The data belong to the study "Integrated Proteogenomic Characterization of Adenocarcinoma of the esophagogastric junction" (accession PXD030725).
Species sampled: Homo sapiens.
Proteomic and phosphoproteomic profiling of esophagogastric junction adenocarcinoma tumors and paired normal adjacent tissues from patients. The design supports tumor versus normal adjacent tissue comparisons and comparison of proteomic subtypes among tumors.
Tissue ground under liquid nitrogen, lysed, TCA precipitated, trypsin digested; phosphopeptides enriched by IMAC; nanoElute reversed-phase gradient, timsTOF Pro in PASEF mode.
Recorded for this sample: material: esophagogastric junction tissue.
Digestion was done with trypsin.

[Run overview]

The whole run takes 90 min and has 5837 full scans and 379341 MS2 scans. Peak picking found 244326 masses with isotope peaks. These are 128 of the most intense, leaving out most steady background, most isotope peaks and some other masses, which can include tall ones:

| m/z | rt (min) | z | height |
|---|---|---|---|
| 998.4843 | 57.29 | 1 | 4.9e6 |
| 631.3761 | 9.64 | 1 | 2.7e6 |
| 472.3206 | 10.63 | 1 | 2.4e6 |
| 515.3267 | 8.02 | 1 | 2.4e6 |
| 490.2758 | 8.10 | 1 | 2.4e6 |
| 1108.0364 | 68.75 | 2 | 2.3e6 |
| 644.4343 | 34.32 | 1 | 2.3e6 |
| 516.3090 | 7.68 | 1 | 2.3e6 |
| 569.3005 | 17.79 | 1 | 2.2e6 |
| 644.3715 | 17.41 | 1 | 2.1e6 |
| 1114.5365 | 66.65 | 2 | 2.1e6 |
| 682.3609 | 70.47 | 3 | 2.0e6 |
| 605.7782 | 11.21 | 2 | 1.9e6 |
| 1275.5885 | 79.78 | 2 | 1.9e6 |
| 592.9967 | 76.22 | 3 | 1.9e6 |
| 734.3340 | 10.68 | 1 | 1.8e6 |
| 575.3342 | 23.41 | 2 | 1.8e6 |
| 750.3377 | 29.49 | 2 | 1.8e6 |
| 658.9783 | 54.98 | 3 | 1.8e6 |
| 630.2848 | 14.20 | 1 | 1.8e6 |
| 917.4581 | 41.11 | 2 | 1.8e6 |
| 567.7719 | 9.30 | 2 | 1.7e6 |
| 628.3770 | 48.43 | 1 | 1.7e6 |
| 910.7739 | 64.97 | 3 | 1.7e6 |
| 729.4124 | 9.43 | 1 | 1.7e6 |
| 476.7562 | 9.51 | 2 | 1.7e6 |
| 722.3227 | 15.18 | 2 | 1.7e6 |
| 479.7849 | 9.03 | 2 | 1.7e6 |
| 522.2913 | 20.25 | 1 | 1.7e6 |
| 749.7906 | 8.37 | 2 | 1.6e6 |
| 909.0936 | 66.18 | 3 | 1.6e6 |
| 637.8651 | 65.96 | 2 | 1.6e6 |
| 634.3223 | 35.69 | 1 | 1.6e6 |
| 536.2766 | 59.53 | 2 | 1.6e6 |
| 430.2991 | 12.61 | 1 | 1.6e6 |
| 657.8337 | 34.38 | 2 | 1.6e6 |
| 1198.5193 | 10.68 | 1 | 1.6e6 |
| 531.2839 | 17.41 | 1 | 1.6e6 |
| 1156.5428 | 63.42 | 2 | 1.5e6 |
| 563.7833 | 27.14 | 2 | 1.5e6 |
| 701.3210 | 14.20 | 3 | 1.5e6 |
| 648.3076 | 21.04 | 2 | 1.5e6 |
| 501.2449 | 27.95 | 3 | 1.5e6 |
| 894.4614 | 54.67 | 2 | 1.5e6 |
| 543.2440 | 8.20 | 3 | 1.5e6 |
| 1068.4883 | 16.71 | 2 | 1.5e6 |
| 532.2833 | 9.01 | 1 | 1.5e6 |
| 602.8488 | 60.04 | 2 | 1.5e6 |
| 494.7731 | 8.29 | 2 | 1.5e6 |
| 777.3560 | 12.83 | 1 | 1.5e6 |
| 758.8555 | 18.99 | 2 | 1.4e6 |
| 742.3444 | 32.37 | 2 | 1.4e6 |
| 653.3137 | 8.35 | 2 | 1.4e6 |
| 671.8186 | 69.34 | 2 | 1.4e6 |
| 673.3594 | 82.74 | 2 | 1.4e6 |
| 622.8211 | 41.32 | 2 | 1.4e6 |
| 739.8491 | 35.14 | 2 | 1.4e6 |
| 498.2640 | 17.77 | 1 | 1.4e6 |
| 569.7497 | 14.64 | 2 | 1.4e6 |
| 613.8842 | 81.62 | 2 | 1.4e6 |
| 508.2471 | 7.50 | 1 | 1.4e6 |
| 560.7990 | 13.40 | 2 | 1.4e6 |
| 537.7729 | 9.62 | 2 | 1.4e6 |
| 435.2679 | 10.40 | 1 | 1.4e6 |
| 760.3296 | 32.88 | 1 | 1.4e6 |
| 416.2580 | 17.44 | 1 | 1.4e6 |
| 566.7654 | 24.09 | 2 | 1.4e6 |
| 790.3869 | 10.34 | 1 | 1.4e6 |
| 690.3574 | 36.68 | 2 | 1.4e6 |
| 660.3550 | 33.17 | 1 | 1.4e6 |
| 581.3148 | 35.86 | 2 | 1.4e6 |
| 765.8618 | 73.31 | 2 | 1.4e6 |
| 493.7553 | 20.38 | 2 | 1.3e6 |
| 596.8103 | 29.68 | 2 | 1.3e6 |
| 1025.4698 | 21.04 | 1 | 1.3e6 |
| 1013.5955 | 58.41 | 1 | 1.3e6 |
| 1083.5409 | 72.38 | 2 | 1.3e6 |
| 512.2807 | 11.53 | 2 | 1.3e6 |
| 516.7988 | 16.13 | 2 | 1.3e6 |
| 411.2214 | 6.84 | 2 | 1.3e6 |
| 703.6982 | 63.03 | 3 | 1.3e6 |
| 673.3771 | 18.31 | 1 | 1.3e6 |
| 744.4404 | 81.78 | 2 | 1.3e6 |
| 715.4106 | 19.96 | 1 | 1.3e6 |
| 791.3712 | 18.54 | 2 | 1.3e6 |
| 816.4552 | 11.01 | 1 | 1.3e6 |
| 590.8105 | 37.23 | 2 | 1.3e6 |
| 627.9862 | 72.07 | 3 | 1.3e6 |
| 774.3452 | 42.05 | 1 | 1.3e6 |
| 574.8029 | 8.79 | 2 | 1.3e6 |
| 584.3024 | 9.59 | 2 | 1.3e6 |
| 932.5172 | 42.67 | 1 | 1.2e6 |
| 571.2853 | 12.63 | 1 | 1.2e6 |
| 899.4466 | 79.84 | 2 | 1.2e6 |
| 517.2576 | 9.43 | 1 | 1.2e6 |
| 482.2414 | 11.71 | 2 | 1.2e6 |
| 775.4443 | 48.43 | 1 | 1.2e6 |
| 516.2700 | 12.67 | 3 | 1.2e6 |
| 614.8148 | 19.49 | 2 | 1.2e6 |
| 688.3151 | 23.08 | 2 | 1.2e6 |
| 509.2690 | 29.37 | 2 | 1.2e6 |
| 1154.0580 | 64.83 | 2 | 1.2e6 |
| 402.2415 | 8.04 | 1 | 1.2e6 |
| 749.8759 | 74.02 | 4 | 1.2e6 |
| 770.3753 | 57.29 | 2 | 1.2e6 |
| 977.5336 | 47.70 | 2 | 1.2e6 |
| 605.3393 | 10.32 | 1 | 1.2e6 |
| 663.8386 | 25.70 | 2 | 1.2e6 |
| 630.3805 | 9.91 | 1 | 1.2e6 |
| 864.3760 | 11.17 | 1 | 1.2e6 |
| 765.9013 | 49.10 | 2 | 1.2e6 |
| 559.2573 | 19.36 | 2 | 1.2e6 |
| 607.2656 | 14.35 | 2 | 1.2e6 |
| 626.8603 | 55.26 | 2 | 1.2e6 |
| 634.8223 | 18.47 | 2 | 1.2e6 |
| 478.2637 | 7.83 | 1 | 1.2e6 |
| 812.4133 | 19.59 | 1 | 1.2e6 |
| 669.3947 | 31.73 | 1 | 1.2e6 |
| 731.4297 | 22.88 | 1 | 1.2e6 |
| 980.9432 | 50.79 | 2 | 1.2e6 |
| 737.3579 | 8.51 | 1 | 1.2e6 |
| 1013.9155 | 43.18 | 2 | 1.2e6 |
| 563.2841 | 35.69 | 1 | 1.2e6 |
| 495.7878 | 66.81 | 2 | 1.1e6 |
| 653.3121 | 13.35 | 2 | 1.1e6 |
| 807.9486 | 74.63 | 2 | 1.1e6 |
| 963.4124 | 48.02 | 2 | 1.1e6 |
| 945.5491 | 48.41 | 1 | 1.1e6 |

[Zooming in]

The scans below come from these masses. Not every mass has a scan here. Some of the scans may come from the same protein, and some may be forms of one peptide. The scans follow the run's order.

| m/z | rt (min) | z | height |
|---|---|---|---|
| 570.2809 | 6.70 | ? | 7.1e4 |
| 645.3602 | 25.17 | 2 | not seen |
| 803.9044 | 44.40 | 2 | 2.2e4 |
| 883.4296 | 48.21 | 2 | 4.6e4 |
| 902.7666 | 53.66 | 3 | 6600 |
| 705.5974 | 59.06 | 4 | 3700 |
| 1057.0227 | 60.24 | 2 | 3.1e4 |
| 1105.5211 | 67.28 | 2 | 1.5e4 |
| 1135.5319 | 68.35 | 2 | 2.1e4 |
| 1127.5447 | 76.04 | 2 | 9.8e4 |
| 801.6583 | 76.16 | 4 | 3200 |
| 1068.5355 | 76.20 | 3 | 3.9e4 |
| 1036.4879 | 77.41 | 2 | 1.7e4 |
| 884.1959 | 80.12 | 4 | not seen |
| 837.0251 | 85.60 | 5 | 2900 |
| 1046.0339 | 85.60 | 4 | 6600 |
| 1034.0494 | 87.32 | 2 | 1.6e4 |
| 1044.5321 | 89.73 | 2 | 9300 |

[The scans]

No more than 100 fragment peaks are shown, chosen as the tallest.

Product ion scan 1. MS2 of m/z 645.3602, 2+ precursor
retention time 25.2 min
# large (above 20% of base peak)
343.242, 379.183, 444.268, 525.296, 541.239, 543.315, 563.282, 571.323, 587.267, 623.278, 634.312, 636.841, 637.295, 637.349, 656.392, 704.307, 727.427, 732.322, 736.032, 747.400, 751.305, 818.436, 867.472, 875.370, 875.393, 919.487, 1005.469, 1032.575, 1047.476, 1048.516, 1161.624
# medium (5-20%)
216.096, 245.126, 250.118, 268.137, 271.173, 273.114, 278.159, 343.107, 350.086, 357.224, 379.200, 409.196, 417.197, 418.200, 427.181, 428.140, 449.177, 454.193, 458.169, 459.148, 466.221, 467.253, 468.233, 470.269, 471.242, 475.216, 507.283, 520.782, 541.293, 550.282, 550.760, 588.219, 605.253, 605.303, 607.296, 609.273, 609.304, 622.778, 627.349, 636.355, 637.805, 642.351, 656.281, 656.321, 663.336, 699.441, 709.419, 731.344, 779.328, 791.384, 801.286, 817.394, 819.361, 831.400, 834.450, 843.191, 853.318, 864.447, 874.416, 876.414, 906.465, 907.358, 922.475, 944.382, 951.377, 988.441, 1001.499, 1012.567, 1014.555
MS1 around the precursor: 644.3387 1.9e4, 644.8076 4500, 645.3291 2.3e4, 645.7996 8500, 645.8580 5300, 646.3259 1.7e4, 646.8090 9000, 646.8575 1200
Candidate peptides:
  KEITALAPSTMK - 0.99
Marked peaks:
379.200,y3
525.296,b5-H2O
543.315,b5
563.282,y5
634.312,y6
636.355,prec-H2O 2+
636.841,prec-NH3 2+
656.392,b6
709.419,b7-H2O
727.427,b7
747.400,y7
818.436,y8
919.487,y9
1012.567,b10
1014.555,y10-H2O
1032.575,y10
1161.624,y11

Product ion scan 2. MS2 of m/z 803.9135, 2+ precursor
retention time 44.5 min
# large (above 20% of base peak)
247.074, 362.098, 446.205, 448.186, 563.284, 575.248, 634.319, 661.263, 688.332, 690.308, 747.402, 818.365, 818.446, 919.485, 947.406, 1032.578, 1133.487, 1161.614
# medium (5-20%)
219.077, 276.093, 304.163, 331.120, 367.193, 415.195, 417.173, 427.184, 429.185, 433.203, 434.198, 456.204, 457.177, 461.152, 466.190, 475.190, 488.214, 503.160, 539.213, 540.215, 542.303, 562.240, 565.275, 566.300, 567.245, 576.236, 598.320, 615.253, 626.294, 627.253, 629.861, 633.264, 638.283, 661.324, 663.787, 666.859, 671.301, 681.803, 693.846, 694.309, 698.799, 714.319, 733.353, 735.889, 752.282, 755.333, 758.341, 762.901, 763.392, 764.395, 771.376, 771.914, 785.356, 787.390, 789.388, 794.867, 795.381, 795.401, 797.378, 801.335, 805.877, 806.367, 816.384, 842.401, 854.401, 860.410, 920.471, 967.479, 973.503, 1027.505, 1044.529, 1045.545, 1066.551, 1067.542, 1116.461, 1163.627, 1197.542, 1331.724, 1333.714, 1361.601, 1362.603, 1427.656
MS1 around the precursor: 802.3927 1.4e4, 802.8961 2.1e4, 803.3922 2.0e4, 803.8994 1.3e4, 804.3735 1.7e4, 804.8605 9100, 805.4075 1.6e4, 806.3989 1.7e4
Against scan 1, this peptide measures about 317.11 Da heavier. Shared peaks include that scan's y5, y6, y7, y8, y9, y10 and y11. Shifted by that mass: that scan's b5 to 860.410 (b7 here), b6 to 973.503 (b8 here), b7 to 1044.529 (b9 here).
Candidate peptides:
  M(ox)QK(ac)EITALAPSTMK - 0.90
Marked peaks:
429.185,b3-NH3
446.205,b3
563.284,y5
575.248,b4
634.319,y6
671.301,b5-NH3
688.332,b5
747.402,y7
771.376,b6-H2O
771.914,prec-CH4SO 2+
789.388,b6
795.401,prec-NH3 2+
818.446,y8
842.401,b7-H2O
860.410,b7
919.485,y9
973.503,b8
1027.505,b9-NH3
1032.578,y10
1044.529,b9
1161.614,y11
1331.724,y12

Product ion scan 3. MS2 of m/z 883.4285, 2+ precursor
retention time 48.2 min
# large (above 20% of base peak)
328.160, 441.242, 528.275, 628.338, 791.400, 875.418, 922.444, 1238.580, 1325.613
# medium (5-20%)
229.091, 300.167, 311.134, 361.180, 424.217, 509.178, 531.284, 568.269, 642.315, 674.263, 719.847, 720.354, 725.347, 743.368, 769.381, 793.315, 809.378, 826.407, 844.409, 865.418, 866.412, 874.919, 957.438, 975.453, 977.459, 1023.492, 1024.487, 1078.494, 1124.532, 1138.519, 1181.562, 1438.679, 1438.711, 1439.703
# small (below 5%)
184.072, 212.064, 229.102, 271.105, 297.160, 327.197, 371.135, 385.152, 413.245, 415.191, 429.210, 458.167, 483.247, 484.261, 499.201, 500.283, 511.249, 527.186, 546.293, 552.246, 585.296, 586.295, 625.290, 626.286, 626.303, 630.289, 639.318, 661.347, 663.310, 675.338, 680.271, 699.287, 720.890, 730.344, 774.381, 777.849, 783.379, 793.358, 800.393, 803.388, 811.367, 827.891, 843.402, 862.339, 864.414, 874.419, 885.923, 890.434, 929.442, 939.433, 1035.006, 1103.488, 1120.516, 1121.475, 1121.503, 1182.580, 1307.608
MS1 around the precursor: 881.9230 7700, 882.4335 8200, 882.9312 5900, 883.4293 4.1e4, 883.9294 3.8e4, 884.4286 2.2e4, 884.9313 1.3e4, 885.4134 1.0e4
Candidate peptides:
  NNVLSGGTTMYPGIADR - 0.99
Marked peaks:
212.064,b2-NH3
229.091,b2
300.167,a3
311.134,b3-NH3
328.160,b3
361.180,y3
413.245,a4
424.217,b4-NH3
441.242,b4
500.283,a5
511.249,b5-NH3
528.275,b5
531.284,y5
568.269,b6-NH3
585.296,b6
625.290,b7-NH3
628.338,y6
642.315,b7
663.310,y13 2+
719.847,y14 2+
720.354,y14 2+ iso1
725.347,b8-H2O
743.368,b8
769.381,y15 2+
774.381,y7-NH3
791.400,y7
826.407,y16 2+
844.409,b9
874.419,prec-H2O 2+
874.919,prec-NH3 2+
875.418,prec-NH3 2+ iso1
922.444,y8
957.438,b10-H2O
975.453,b10
1023.492,y9
1120.516,b11-H2O
1121.503,b11-NH3
1124.532,y10
1138.519,b11
1181.562,y11
1238.580,y12
1307.608,y13-H2O
1325.613,y13
1438.711,y14
1439.703,y14 iso1

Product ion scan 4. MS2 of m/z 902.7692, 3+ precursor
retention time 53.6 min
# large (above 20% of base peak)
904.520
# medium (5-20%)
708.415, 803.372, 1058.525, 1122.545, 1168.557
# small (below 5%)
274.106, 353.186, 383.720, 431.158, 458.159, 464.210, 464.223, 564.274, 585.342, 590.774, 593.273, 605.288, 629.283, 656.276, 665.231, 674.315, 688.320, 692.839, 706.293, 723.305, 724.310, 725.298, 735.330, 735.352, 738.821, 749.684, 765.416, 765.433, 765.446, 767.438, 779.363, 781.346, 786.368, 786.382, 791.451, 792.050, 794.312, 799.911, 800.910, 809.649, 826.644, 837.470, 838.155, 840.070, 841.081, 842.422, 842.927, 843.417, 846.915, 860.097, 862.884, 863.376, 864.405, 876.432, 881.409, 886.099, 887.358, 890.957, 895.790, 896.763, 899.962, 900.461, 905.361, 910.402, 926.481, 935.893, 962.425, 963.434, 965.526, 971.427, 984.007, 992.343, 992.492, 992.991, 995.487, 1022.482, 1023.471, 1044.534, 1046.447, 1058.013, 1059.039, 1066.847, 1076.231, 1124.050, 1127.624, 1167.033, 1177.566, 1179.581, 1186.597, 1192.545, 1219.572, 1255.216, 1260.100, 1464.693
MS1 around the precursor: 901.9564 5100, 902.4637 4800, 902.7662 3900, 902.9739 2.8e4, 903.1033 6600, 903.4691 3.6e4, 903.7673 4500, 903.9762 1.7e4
Candidate peptides:
  STFQQMWISKPEYDEAGPSIVHR - 0.60
Marked peaks:
464.210,b4
706.293,b6-NH3
708.415,y6
723.305,b6
735.352,y13 2+
765.433,y7
840.070,y21 3+
842.927,y15 2+
862.884,b14-NH3 2+
890.957,y16-NH3 2+
896.763,prec-H2O 3+
962.425,b16-H2O 2+
965.526,y9
971.427,b16 2+
992.492,y17 2+
992.991,y17 2+ iso1
1022.482,b8
1058.013,y18 2+
1177.566,y20-NH3 2+
1219.572,b10-H2O

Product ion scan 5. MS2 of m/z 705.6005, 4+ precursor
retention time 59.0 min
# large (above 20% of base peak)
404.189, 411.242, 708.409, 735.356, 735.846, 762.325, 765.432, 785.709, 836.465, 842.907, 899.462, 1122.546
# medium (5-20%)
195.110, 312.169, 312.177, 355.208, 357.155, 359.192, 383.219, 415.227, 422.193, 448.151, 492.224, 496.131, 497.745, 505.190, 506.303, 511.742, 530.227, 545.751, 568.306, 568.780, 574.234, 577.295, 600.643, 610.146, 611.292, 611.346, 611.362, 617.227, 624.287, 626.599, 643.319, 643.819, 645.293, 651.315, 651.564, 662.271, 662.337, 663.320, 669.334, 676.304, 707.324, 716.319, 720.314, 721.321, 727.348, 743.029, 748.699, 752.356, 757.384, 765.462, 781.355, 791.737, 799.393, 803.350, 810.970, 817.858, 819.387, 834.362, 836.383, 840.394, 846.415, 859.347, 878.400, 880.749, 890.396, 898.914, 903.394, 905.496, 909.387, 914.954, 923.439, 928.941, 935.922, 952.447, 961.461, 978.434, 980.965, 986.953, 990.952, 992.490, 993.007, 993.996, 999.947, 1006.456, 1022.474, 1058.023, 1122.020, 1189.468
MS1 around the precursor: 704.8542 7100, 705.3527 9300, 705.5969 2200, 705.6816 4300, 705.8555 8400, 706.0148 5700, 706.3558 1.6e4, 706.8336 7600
Candidate peptides:
  LSTFQQMWISKPEYDEAGPSIVHR - 0.99
Marked peaks:
312.177,y2
383.219,y7 2+
404.189,int. FQQ
411.242,y3
505.190,int. PEYD
577.295,b5
611.362,y5
708.409,y6
735.356,y13 2+
765.432,y7
799.393,y14 2+
836.383,b7
836.465,y8
842.907,y15 2+
899.462,y16 2+
992.490,y17 2+
1022.474,b8
1058.023,y18 2+
1122.020,y19 2+

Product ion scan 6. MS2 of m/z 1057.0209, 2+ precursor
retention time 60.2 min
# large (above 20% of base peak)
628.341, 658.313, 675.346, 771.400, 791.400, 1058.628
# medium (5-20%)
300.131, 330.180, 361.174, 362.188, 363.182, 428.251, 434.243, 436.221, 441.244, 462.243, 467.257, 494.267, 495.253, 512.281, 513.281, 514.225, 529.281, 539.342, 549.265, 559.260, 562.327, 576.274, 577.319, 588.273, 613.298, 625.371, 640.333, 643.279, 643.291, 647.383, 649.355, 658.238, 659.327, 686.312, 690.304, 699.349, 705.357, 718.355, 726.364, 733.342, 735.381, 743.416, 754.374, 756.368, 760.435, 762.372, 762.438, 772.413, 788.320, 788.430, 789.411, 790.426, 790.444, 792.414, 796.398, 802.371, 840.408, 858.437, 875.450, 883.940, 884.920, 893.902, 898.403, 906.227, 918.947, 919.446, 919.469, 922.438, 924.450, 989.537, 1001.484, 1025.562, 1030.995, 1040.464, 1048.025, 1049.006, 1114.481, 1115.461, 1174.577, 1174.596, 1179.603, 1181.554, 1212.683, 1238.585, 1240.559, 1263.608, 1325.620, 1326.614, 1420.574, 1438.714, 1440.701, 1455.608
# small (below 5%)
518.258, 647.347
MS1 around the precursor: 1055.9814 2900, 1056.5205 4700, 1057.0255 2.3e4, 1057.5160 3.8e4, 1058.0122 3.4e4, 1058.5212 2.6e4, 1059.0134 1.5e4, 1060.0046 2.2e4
Relative to scan 3, the neutral mass is about 347.18 Da heavier. The peaks in common include that scan's y6, y7, y8, y11, y12, y13 and y14. Moved by the same mass: scan 3's b2 to 576.274 (b5 here), b3 to 675.346 (b6 here), b4 to 788.430 (b7 here), b5 to 875.450 (b8 here).
Candidate peptides:
  LYANNVLSGGTTMYPGIADR - 0.99
Marked peaks:
300.131,int. ANN
330.180,b3-H2O
441.244,int. NNVL
462.243,b4
513.281,y5-H2O
559.260,b5-NH3
576.274,b5
628.341,y6
647.347,a6
658.313,b6-NH3
675.346,b6
760.435,a7
771.400,b7-NH3
788.430,b7
791.400,y7
858.437,b8-NH3
875.450,b8
918.947,y18 2+
922.438,y8
1048.025,prec-H2O 2+
1174.577,b12-NH3
1181.554,y11
1238.585,y12
1325.620,y13
1326.614,y13 iso1
1438.714,y14

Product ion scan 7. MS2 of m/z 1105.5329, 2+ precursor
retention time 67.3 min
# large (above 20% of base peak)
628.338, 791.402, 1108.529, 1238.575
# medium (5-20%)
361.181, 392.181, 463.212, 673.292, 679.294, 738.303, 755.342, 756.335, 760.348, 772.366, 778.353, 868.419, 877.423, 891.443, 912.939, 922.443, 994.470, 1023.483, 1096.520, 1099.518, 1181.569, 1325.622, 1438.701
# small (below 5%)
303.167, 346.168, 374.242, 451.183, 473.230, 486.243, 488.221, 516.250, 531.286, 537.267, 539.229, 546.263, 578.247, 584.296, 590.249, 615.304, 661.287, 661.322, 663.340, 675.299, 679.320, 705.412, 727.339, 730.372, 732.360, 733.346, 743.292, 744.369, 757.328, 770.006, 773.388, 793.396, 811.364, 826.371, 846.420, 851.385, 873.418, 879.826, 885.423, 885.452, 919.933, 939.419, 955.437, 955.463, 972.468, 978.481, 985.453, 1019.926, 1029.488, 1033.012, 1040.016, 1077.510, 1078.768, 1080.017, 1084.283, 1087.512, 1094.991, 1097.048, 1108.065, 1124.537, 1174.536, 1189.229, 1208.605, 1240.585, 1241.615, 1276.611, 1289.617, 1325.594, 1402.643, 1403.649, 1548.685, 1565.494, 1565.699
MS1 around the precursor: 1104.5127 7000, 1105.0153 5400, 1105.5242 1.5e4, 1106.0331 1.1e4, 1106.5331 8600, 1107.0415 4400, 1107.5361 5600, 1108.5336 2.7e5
Candidate peptides: unassigned

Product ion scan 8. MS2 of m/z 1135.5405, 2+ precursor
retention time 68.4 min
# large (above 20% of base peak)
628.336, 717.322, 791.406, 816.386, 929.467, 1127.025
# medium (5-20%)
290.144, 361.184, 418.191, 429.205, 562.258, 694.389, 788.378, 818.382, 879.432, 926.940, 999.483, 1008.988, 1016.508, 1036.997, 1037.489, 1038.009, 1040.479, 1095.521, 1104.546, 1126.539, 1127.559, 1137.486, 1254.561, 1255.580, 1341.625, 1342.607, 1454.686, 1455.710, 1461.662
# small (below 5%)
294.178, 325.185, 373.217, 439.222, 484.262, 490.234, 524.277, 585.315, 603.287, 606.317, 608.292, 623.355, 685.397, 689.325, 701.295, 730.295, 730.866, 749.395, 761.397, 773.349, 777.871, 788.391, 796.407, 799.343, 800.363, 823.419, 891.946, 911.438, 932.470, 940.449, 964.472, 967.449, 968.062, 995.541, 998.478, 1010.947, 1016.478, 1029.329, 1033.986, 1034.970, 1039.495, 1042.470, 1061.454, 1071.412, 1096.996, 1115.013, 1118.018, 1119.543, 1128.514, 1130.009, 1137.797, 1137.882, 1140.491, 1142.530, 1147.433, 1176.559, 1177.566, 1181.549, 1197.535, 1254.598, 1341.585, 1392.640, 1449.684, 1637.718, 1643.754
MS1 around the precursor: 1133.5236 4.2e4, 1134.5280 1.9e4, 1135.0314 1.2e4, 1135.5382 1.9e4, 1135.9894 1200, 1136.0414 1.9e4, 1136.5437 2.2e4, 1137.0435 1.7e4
Against scan 3, this peptide measures about 504.22 Da heavier. Recurring here: scan 3's y3, y6 and y7.
Candidate peptides:
  (+26)-DLYANNVLSGGTTM(ox)YPGIADR - 0.90
Marked peaks:
290.144,y2
361.184,y3
418.191,b3
562.258,y10-NH3 2+
603.287,b5
628.336,y6
689.325,a6
717.322,b6
788.391,a7
791.406,y7
816.386,b7
926.940,y18 2+
929.467,b8
998.478,b9-H2O
999.483,b9-NH3
1016.508,b9
1039.495,y9
1126.539,prec-H2O 2+
1127.025,prec-NH3 2+
1197.535,y11
1254.561,y12
1341.625,y13
1454.686,y14
1461.662,b14-H2O

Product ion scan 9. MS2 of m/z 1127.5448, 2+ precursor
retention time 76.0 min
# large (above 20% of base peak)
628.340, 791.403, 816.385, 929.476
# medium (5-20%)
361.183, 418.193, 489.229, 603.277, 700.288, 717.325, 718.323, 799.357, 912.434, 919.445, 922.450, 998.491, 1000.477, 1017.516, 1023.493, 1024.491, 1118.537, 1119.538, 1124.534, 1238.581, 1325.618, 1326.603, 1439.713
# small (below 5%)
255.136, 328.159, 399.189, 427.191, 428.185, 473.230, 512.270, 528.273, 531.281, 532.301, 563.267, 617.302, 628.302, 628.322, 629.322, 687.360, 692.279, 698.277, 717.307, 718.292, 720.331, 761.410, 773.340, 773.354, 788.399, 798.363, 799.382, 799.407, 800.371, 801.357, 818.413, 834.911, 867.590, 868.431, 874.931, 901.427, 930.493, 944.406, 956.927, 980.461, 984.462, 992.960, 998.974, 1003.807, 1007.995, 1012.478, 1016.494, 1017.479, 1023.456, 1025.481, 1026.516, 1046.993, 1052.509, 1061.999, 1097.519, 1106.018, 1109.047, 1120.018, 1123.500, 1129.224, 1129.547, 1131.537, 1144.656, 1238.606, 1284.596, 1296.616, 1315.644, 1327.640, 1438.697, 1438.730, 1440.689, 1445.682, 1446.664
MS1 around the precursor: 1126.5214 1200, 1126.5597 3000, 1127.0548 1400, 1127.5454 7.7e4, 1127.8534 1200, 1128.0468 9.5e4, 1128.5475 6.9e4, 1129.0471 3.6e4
Compared with scan 8, the neutral mass is about 15.99 Da lighter. The peaks in common include that scan's b5, b6, b7, b8, b9, y3, y6 and y7. Shifted by that mass: scan 8's y9 to 1023.493, y12 to 1238.581, y13 to 1325.618, y14 to 1438.697.
Candidate peptides:
  (+26)-DLYANNVLSGGTTMYPGIADR - 0.85
Marked peaks:
255.136,b2
328.159,int. NNV
361.183,y3
418.193,b3
489.229,b4
531.281,y5
603.277,b5
628.340,y6
700.288,b6-NH3
717.325,b6
791.403,y7
798.363,b7-H2O
799.357,b7-NH3
816.385,b7
874.931,y17-NH3 2+
912.434,b8-NH3
922.450,y8
929.476,b8
998.491,b9-H2O
1000.477,y19 2+
1016.494,b9
1023.493,y9
1118.537,prec-H2O 2+
1124.534,y10
1238.581,y12
1325.618,y13
1438.697,y14
1445.682,b14-H2O
1446.664,b14-NH3

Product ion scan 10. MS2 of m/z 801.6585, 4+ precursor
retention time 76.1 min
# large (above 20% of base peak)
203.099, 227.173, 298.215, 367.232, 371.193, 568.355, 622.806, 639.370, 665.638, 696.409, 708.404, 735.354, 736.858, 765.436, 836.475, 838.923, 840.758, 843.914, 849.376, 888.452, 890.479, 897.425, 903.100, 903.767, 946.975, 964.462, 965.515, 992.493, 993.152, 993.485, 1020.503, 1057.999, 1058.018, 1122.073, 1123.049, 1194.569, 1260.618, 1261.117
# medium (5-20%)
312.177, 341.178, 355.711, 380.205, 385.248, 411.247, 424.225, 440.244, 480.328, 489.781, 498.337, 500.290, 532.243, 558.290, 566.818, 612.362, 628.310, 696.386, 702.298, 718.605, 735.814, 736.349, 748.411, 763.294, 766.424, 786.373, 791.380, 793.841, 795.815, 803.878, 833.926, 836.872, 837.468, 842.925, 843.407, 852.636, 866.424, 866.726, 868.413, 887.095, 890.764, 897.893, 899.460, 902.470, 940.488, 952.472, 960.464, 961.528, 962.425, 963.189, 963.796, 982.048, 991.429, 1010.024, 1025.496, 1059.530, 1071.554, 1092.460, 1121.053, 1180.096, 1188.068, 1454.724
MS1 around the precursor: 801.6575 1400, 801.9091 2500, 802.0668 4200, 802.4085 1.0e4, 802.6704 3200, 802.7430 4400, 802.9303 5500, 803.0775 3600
Relative to scan 5, this peptide measures about 384.23 Da heavier. Recurring here: that scan's y6, y7, y8, y13 2+, y15 2+, y16 2+, y17 2+ and y18 2+. Shifted by that mass: that scan's b5 to 961.528 (b9 here).
Candidate peptides:
  ILASLSTFQQMWISKPEYDEAGPSIVHR - 0.99
Marked peaks:
227.173,b2
298.215,b3
312.177,y2
367.232,b4-H2O
385.248,b4
411.247,y3
498.337,b5
708.404,y6
735.354,y13 2+
748.411,y7-NH3
765.436,y7
833.926,y15-H2O 2+
836.475,y8
842.925,y15 2+
899.460,y16 2+
961.528,b9
965.515,y9
992.493,y17 2+
993.152,y26 3+
993.485,y26 3+ iso1
1058.018,y18 2+

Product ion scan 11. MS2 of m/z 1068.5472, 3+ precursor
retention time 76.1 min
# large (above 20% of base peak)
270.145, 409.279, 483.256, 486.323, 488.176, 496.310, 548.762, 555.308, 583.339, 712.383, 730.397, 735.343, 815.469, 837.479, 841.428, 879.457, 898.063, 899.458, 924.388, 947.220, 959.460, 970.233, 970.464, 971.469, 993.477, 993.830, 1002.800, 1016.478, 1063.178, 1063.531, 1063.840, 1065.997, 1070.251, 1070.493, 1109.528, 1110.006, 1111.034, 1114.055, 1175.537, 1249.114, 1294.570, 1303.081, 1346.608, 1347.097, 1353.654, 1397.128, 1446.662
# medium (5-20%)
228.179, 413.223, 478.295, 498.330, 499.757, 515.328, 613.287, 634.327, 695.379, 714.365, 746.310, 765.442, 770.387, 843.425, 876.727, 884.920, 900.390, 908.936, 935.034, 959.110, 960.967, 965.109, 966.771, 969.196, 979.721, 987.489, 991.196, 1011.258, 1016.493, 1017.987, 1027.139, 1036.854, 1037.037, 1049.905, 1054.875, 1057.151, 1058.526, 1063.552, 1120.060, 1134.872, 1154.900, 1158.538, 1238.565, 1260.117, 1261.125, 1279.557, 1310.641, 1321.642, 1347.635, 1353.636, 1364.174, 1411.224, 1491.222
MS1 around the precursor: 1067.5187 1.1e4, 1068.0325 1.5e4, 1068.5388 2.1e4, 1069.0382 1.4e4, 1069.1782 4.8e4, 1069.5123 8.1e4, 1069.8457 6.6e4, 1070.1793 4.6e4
Same neutral mass and time as scan 10, whose b5, y7, y13 2+ and y16 2+ are here too. So this is probably the same peptide, although on its own this scan gives no match.
Candidate peptides: unidentified

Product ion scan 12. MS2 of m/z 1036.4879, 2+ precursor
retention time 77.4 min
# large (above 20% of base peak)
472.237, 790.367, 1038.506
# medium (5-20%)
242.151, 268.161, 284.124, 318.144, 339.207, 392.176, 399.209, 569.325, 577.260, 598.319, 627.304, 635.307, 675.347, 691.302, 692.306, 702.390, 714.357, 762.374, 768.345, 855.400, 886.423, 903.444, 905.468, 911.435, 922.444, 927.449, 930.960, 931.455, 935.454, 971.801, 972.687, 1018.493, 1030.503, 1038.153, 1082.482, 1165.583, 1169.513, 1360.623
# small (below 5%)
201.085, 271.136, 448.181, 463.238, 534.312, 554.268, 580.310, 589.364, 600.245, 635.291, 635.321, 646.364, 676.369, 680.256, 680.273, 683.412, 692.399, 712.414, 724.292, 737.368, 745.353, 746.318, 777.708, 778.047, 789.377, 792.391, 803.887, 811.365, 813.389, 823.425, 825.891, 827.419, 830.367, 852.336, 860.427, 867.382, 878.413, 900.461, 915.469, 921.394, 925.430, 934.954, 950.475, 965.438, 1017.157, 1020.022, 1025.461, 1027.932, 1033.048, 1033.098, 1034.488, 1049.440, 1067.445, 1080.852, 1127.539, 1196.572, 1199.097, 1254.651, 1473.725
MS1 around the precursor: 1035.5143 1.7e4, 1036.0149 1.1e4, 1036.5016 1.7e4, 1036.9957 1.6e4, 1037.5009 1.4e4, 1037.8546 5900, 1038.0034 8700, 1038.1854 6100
Candidate peptides:
  DLYANNVLSGGTTMYPGIAD - 0.99
Marked peaks:
242.151,int. GIA
318.144,int. YPG
392.176,b3
472.237,y5
577.260,b5
635.307,y6
691.302,b6
762.374,a7
790.367,b7
867.382,y8
886.423,b8-NH3
903.444,b8
1025.461,y10
1030.503,b10-NH3
1082.482,y11
1169.513,y12

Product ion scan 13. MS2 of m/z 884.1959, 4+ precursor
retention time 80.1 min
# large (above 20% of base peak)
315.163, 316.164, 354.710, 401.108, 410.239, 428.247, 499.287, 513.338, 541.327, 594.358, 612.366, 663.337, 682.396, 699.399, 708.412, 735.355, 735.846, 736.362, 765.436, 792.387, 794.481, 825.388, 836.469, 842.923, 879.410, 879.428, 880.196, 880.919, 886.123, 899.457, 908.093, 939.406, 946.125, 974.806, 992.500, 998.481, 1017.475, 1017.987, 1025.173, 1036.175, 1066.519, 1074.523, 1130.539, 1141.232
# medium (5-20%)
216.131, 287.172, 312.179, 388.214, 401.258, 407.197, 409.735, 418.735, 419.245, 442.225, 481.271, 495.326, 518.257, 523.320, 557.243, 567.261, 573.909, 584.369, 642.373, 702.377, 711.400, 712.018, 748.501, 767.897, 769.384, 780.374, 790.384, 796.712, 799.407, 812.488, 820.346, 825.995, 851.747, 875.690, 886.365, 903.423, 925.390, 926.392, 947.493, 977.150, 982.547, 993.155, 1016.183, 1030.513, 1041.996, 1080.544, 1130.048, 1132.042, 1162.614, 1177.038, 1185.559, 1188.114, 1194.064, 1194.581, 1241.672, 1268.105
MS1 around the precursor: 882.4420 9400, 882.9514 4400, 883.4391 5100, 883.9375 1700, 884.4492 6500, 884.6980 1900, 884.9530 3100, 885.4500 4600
Relative to scan 10, the neutral mass is about 330.15 Da heavier. Recurring here: that scan's y2, y6, y7, y8, y13 2+, y15 2+, y16 2+ and y17 2+.
Candidate peptides:
  IGGSILASLSTFQQM(ox)WISKPEYDEAGPSIVHR - 0.95
Marked peaks:
287.172,a4
312.179,y2
315.163,b4
354.710,y6 2+
409.735,y8-H2O 2+
410.239,b5-H2O
418.735,y8 2+
428.247,b5
442.225,int. SKPE
513.338,a6
518.257,int. KPEY
523.320,b6-H2O
541.327,b6
594.358,b7-H2O
612.366,b7
699.399,b8
708.412,y6
735.355,y13 2+
765.436,y7
790.384,y14-H2O 2+
794.481,b9-H2O
799.407,y14 2+
812.488,b9
836.469,y8
842.923,y15 2+
899.457,y16 2+
908.093,y23 3+
947.493,y9-H2O
974.806,y25 3+
982.547,b11-H2O
992.500,y17 2+
998.481,y26 3+
1036.175,y27 3+
1080.544,y10
1130.048,y19 2+
1185.559,y20-NH3 2+
1194.064,y20 2+

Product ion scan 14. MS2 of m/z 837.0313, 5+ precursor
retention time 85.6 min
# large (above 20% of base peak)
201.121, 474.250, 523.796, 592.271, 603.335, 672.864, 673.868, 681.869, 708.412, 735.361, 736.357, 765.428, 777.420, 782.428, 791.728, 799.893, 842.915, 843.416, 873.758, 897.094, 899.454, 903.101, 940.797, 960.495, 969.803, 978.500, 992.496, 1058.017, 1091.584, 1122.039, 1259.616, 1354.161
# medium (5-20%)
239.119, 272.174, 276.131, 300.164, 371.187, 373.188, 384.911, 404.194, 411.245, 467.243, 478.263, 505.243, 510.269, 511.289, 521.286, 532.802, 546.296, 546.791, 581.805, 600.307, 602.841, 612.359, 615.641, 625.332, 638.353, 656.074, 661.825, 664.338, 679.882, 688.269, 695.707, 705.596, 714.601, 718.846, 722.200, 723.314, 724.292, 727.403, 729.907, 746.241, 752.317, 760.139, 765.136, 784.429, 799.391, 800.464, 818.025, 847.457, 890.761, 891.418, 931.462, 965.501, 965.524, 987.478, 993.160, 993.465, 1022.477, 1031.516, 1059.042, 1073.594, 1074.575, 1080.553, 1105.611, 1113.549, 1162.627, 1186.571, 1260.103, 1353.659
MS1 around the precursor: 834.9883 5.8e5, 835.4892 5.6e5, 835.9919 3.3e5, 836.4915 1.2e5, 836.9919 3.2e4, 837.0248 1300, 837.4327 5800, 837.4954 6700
Against scan 10, the neutral mass is about 977.52 Da heavier. Shared peaks include scan 10's y7, y9, y13 2+, y15 2+, y16 2+, y17 2+, y18 2+ and y26 3+.
Candidate peptides:
  KYSVWIGGSILASLSTFQQMWISKPEYDEAGPSIVHR - 0.98
Marked peaks:
201.121,int. SI
276.131,int. FQ
373.188,int. SVW
404.194,int. FQQ
411.245,y3
474.250,y9-H2O 2+
478.263,b4
546.296,b10 2+
602.841,b11 2+
638.353,b12 2+
664.338,b5
672.864,b13-H2O 2+
681.869,b13 2+
708.412,y6
729.907,b14-NH3 2+
735.361,y13 2+
765.428,y7
777.420,b6
799.391,y14 2+
799.893,y14 2+ iso1
842.915,y15 2+
843.416,y15 2+ iso1
873.758,y22 3+
899.454,y16 2+
960.495,b9-H2O
965.524,y9
978.500,b9
992.496,y17 2+
993.160,y26 3+
1058.017,y18 2+
1073.594,b10-H2O
1074.575,b10-NH3
1080.553,y10
1091.584,b10
1113.549,y19-NH3 2+
1122.039,y19 2+
1259.616,y21 2+
1353.659,y23 2+
1354.161,y23 2+ iso1

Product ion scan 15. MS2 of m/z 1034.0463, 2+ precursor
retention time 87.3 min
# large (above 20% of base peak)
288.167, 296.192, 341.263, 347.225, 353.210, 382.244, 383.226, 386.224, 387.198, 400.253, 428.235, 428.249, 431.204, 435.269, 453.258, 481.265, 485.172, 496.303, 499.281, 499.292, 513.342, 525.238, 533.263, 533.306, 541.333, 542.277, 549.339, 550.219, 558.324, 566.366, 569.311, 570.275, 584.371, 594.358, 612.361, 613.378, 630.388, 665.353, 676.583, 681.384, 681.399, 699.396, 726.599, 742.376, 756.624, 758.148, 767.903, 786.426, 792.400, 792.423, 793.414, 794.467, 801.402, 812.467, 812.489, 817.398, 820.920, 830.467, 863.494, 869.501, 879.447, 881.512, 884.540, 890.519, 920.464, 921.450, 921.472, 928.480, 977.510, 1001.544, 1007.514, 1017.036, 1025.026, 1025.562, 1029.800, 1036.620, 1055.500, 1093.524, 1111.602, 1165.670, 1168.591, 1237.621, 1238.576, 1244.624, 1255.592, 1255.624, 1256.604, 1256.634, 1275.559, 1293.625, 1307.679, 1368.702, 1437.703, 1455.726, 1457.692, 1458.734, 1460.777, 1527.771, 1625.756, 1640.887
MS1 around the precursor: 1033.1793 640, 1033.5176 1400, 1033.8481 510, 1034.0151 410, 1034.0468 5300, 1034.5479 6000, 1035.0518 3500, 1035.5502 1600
Compared with scan 13, the neutral mass is about 1466.68 Da lighter. Recurring here: that scan's b5, b6, b7, b8 and b9.
Candidate peptides:
  IGGSILASLSTFQQMWISK - 0.99
Marked peaks:
347.225,y3
400.253,a5
428.249,b5
513.342,a6
533.306,y4
541.333,b6
584.371,a7
594.358,b7-H2O
612.361,b7
681.399,b8-H2O
699.396,b8
792.400,y6
794.467,b9-H2O
812.489,b9
881.512,b10-H2O
920.464,y7
977.510,y18 2+
1025.026,prec-H2O 2+
1168.591,y9
1237.621,y10-H2O
1238.576,y10-NH3
1255.624,y10
1256.634,y10 iso1
1368.702,y11
1437.703,y12-H2O
1455.726,y12

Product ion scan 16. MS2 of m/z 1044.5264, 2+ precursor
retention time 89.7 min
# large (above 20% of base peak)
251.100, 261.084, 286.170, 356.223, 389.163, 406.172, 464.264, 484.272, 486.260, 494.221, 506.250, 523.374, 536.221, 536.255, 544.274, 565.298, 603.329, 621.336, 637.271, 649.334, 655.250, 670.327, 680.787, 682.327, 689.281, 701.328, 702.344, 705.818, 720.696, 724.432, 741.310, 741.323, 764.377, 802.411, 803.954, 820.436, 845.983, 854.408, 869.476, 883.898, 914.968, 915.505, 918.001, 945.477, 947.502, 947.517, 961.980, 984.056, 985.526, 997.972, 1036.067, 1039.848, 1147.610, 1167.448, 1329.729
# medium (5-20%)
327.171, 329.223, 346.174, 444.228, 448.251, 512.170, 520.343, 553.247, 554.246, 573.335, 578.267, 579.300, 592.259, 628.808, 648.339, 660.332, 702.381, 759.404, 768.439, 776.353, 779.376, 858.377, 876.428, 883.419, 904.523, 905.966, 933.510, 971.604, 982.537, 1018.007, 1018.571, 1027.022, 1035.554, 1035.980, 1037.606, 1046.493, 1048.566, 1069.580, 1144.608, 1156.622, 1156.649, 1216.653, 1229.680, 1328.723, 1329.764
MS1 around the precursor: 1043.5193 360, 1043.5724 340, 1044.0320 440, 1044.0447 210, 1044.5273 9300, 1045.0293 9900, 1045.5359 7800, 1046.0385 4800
Candidate peptides:
  YSVWIGGSILASLSTFQQM - 0.80
Marked peaks:
251.100,b2
406.172,y3
536.221,y4-NH3
536.255,b4
553.247,y4
621.336,a5
637.271,y5-NH3
649.334,b5
741.323,y6
854.408,y7
945.477,b9-H2O
1147.610,b11
1216.653,b12-H2O
1329.729,b13-H2O

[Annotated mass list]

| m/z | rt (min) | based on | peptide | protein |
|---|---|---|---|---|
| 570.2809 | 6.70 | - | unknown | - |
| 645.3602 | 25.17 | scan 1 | KEITALAPSTMK | ACTG2 (or a close relative) |
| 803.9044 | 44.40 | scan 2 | M(ox)QK(ac)EITALAPSTMK | ACTG2 (or a close relative) |
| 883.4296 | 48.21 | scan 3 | NNVLSGGTTMYPGIADR | ACTG2 (or a close relative) |
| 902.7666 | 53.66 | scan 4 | STFQQMWISKPEYDEAGPSIVHR (uncertain) | ACTG2, if the peptide is right |
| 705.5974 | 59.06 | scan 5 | LSTFQQMWISKPEYDEAGPSIVHR | ACTG2 |
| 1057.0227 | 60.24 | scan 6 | LYANNVLSGGTTMYPGIADR | ACTG2 (or a close relative) |
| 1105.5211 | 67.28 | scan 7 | unknown | - |
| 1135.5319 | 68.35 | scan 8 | (+26)-DLYANNVLSGGTTM(ox)YPGIADR | ACTG2 (or a close relative) |
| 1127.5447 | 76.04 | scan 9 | (+26)-DLYANNVLSGGTTMYPGIADR | ACTG2 (or a close relative) |
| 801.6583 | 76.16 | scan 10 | ILASLSTFQQMWISKPEYDEAGPSIVHR | ACTG2 |
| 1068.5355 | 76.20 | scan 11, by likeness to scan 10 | ILASLSTFQQMWISKPEYDEAGPSIVHR | ACTG2 |
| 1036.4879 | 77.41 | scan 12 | DLYANNVLSGGTTMYPGIAD | ACTG2 (or a close relative) |
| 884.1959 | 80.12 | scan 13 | IGGSILASLSTFQQM(ox)WISKPEYDEAGPSIVHR | ACTG2 |
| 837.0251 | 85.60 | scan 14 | KYSVWIGGSILASLSTFQQMWISKPEYDEAGPSIVHR | ACTG2 |
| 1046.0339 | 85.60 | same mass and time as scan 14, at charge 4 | KYSVWIGGSILASLSTFQQMWISKPEYDEAGPSIVHR | ACTG2 |
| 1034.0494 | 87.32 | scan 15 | IGGSILASLSTFQQMWISK | ACTG2 (or a close relative) |
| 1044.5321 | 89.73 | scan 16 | YSVWIGGSILASLSTFQQM (uncertain) | ACTG2 (or a close relative), if the peptide is right |

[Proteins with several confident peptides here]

- Scans 1, 2, 3, 5, 6, 8, 9, 10, 12, 13, 14 and 15: 11 peptides of Actin, gamma-enteric smooth muscle (ACTG2, P63267). These scans cover residues 293-327 and 337-373 of its 376 residues. 7 of the peptides could also come from a close relative. Scans 4 and 16 may belong here too.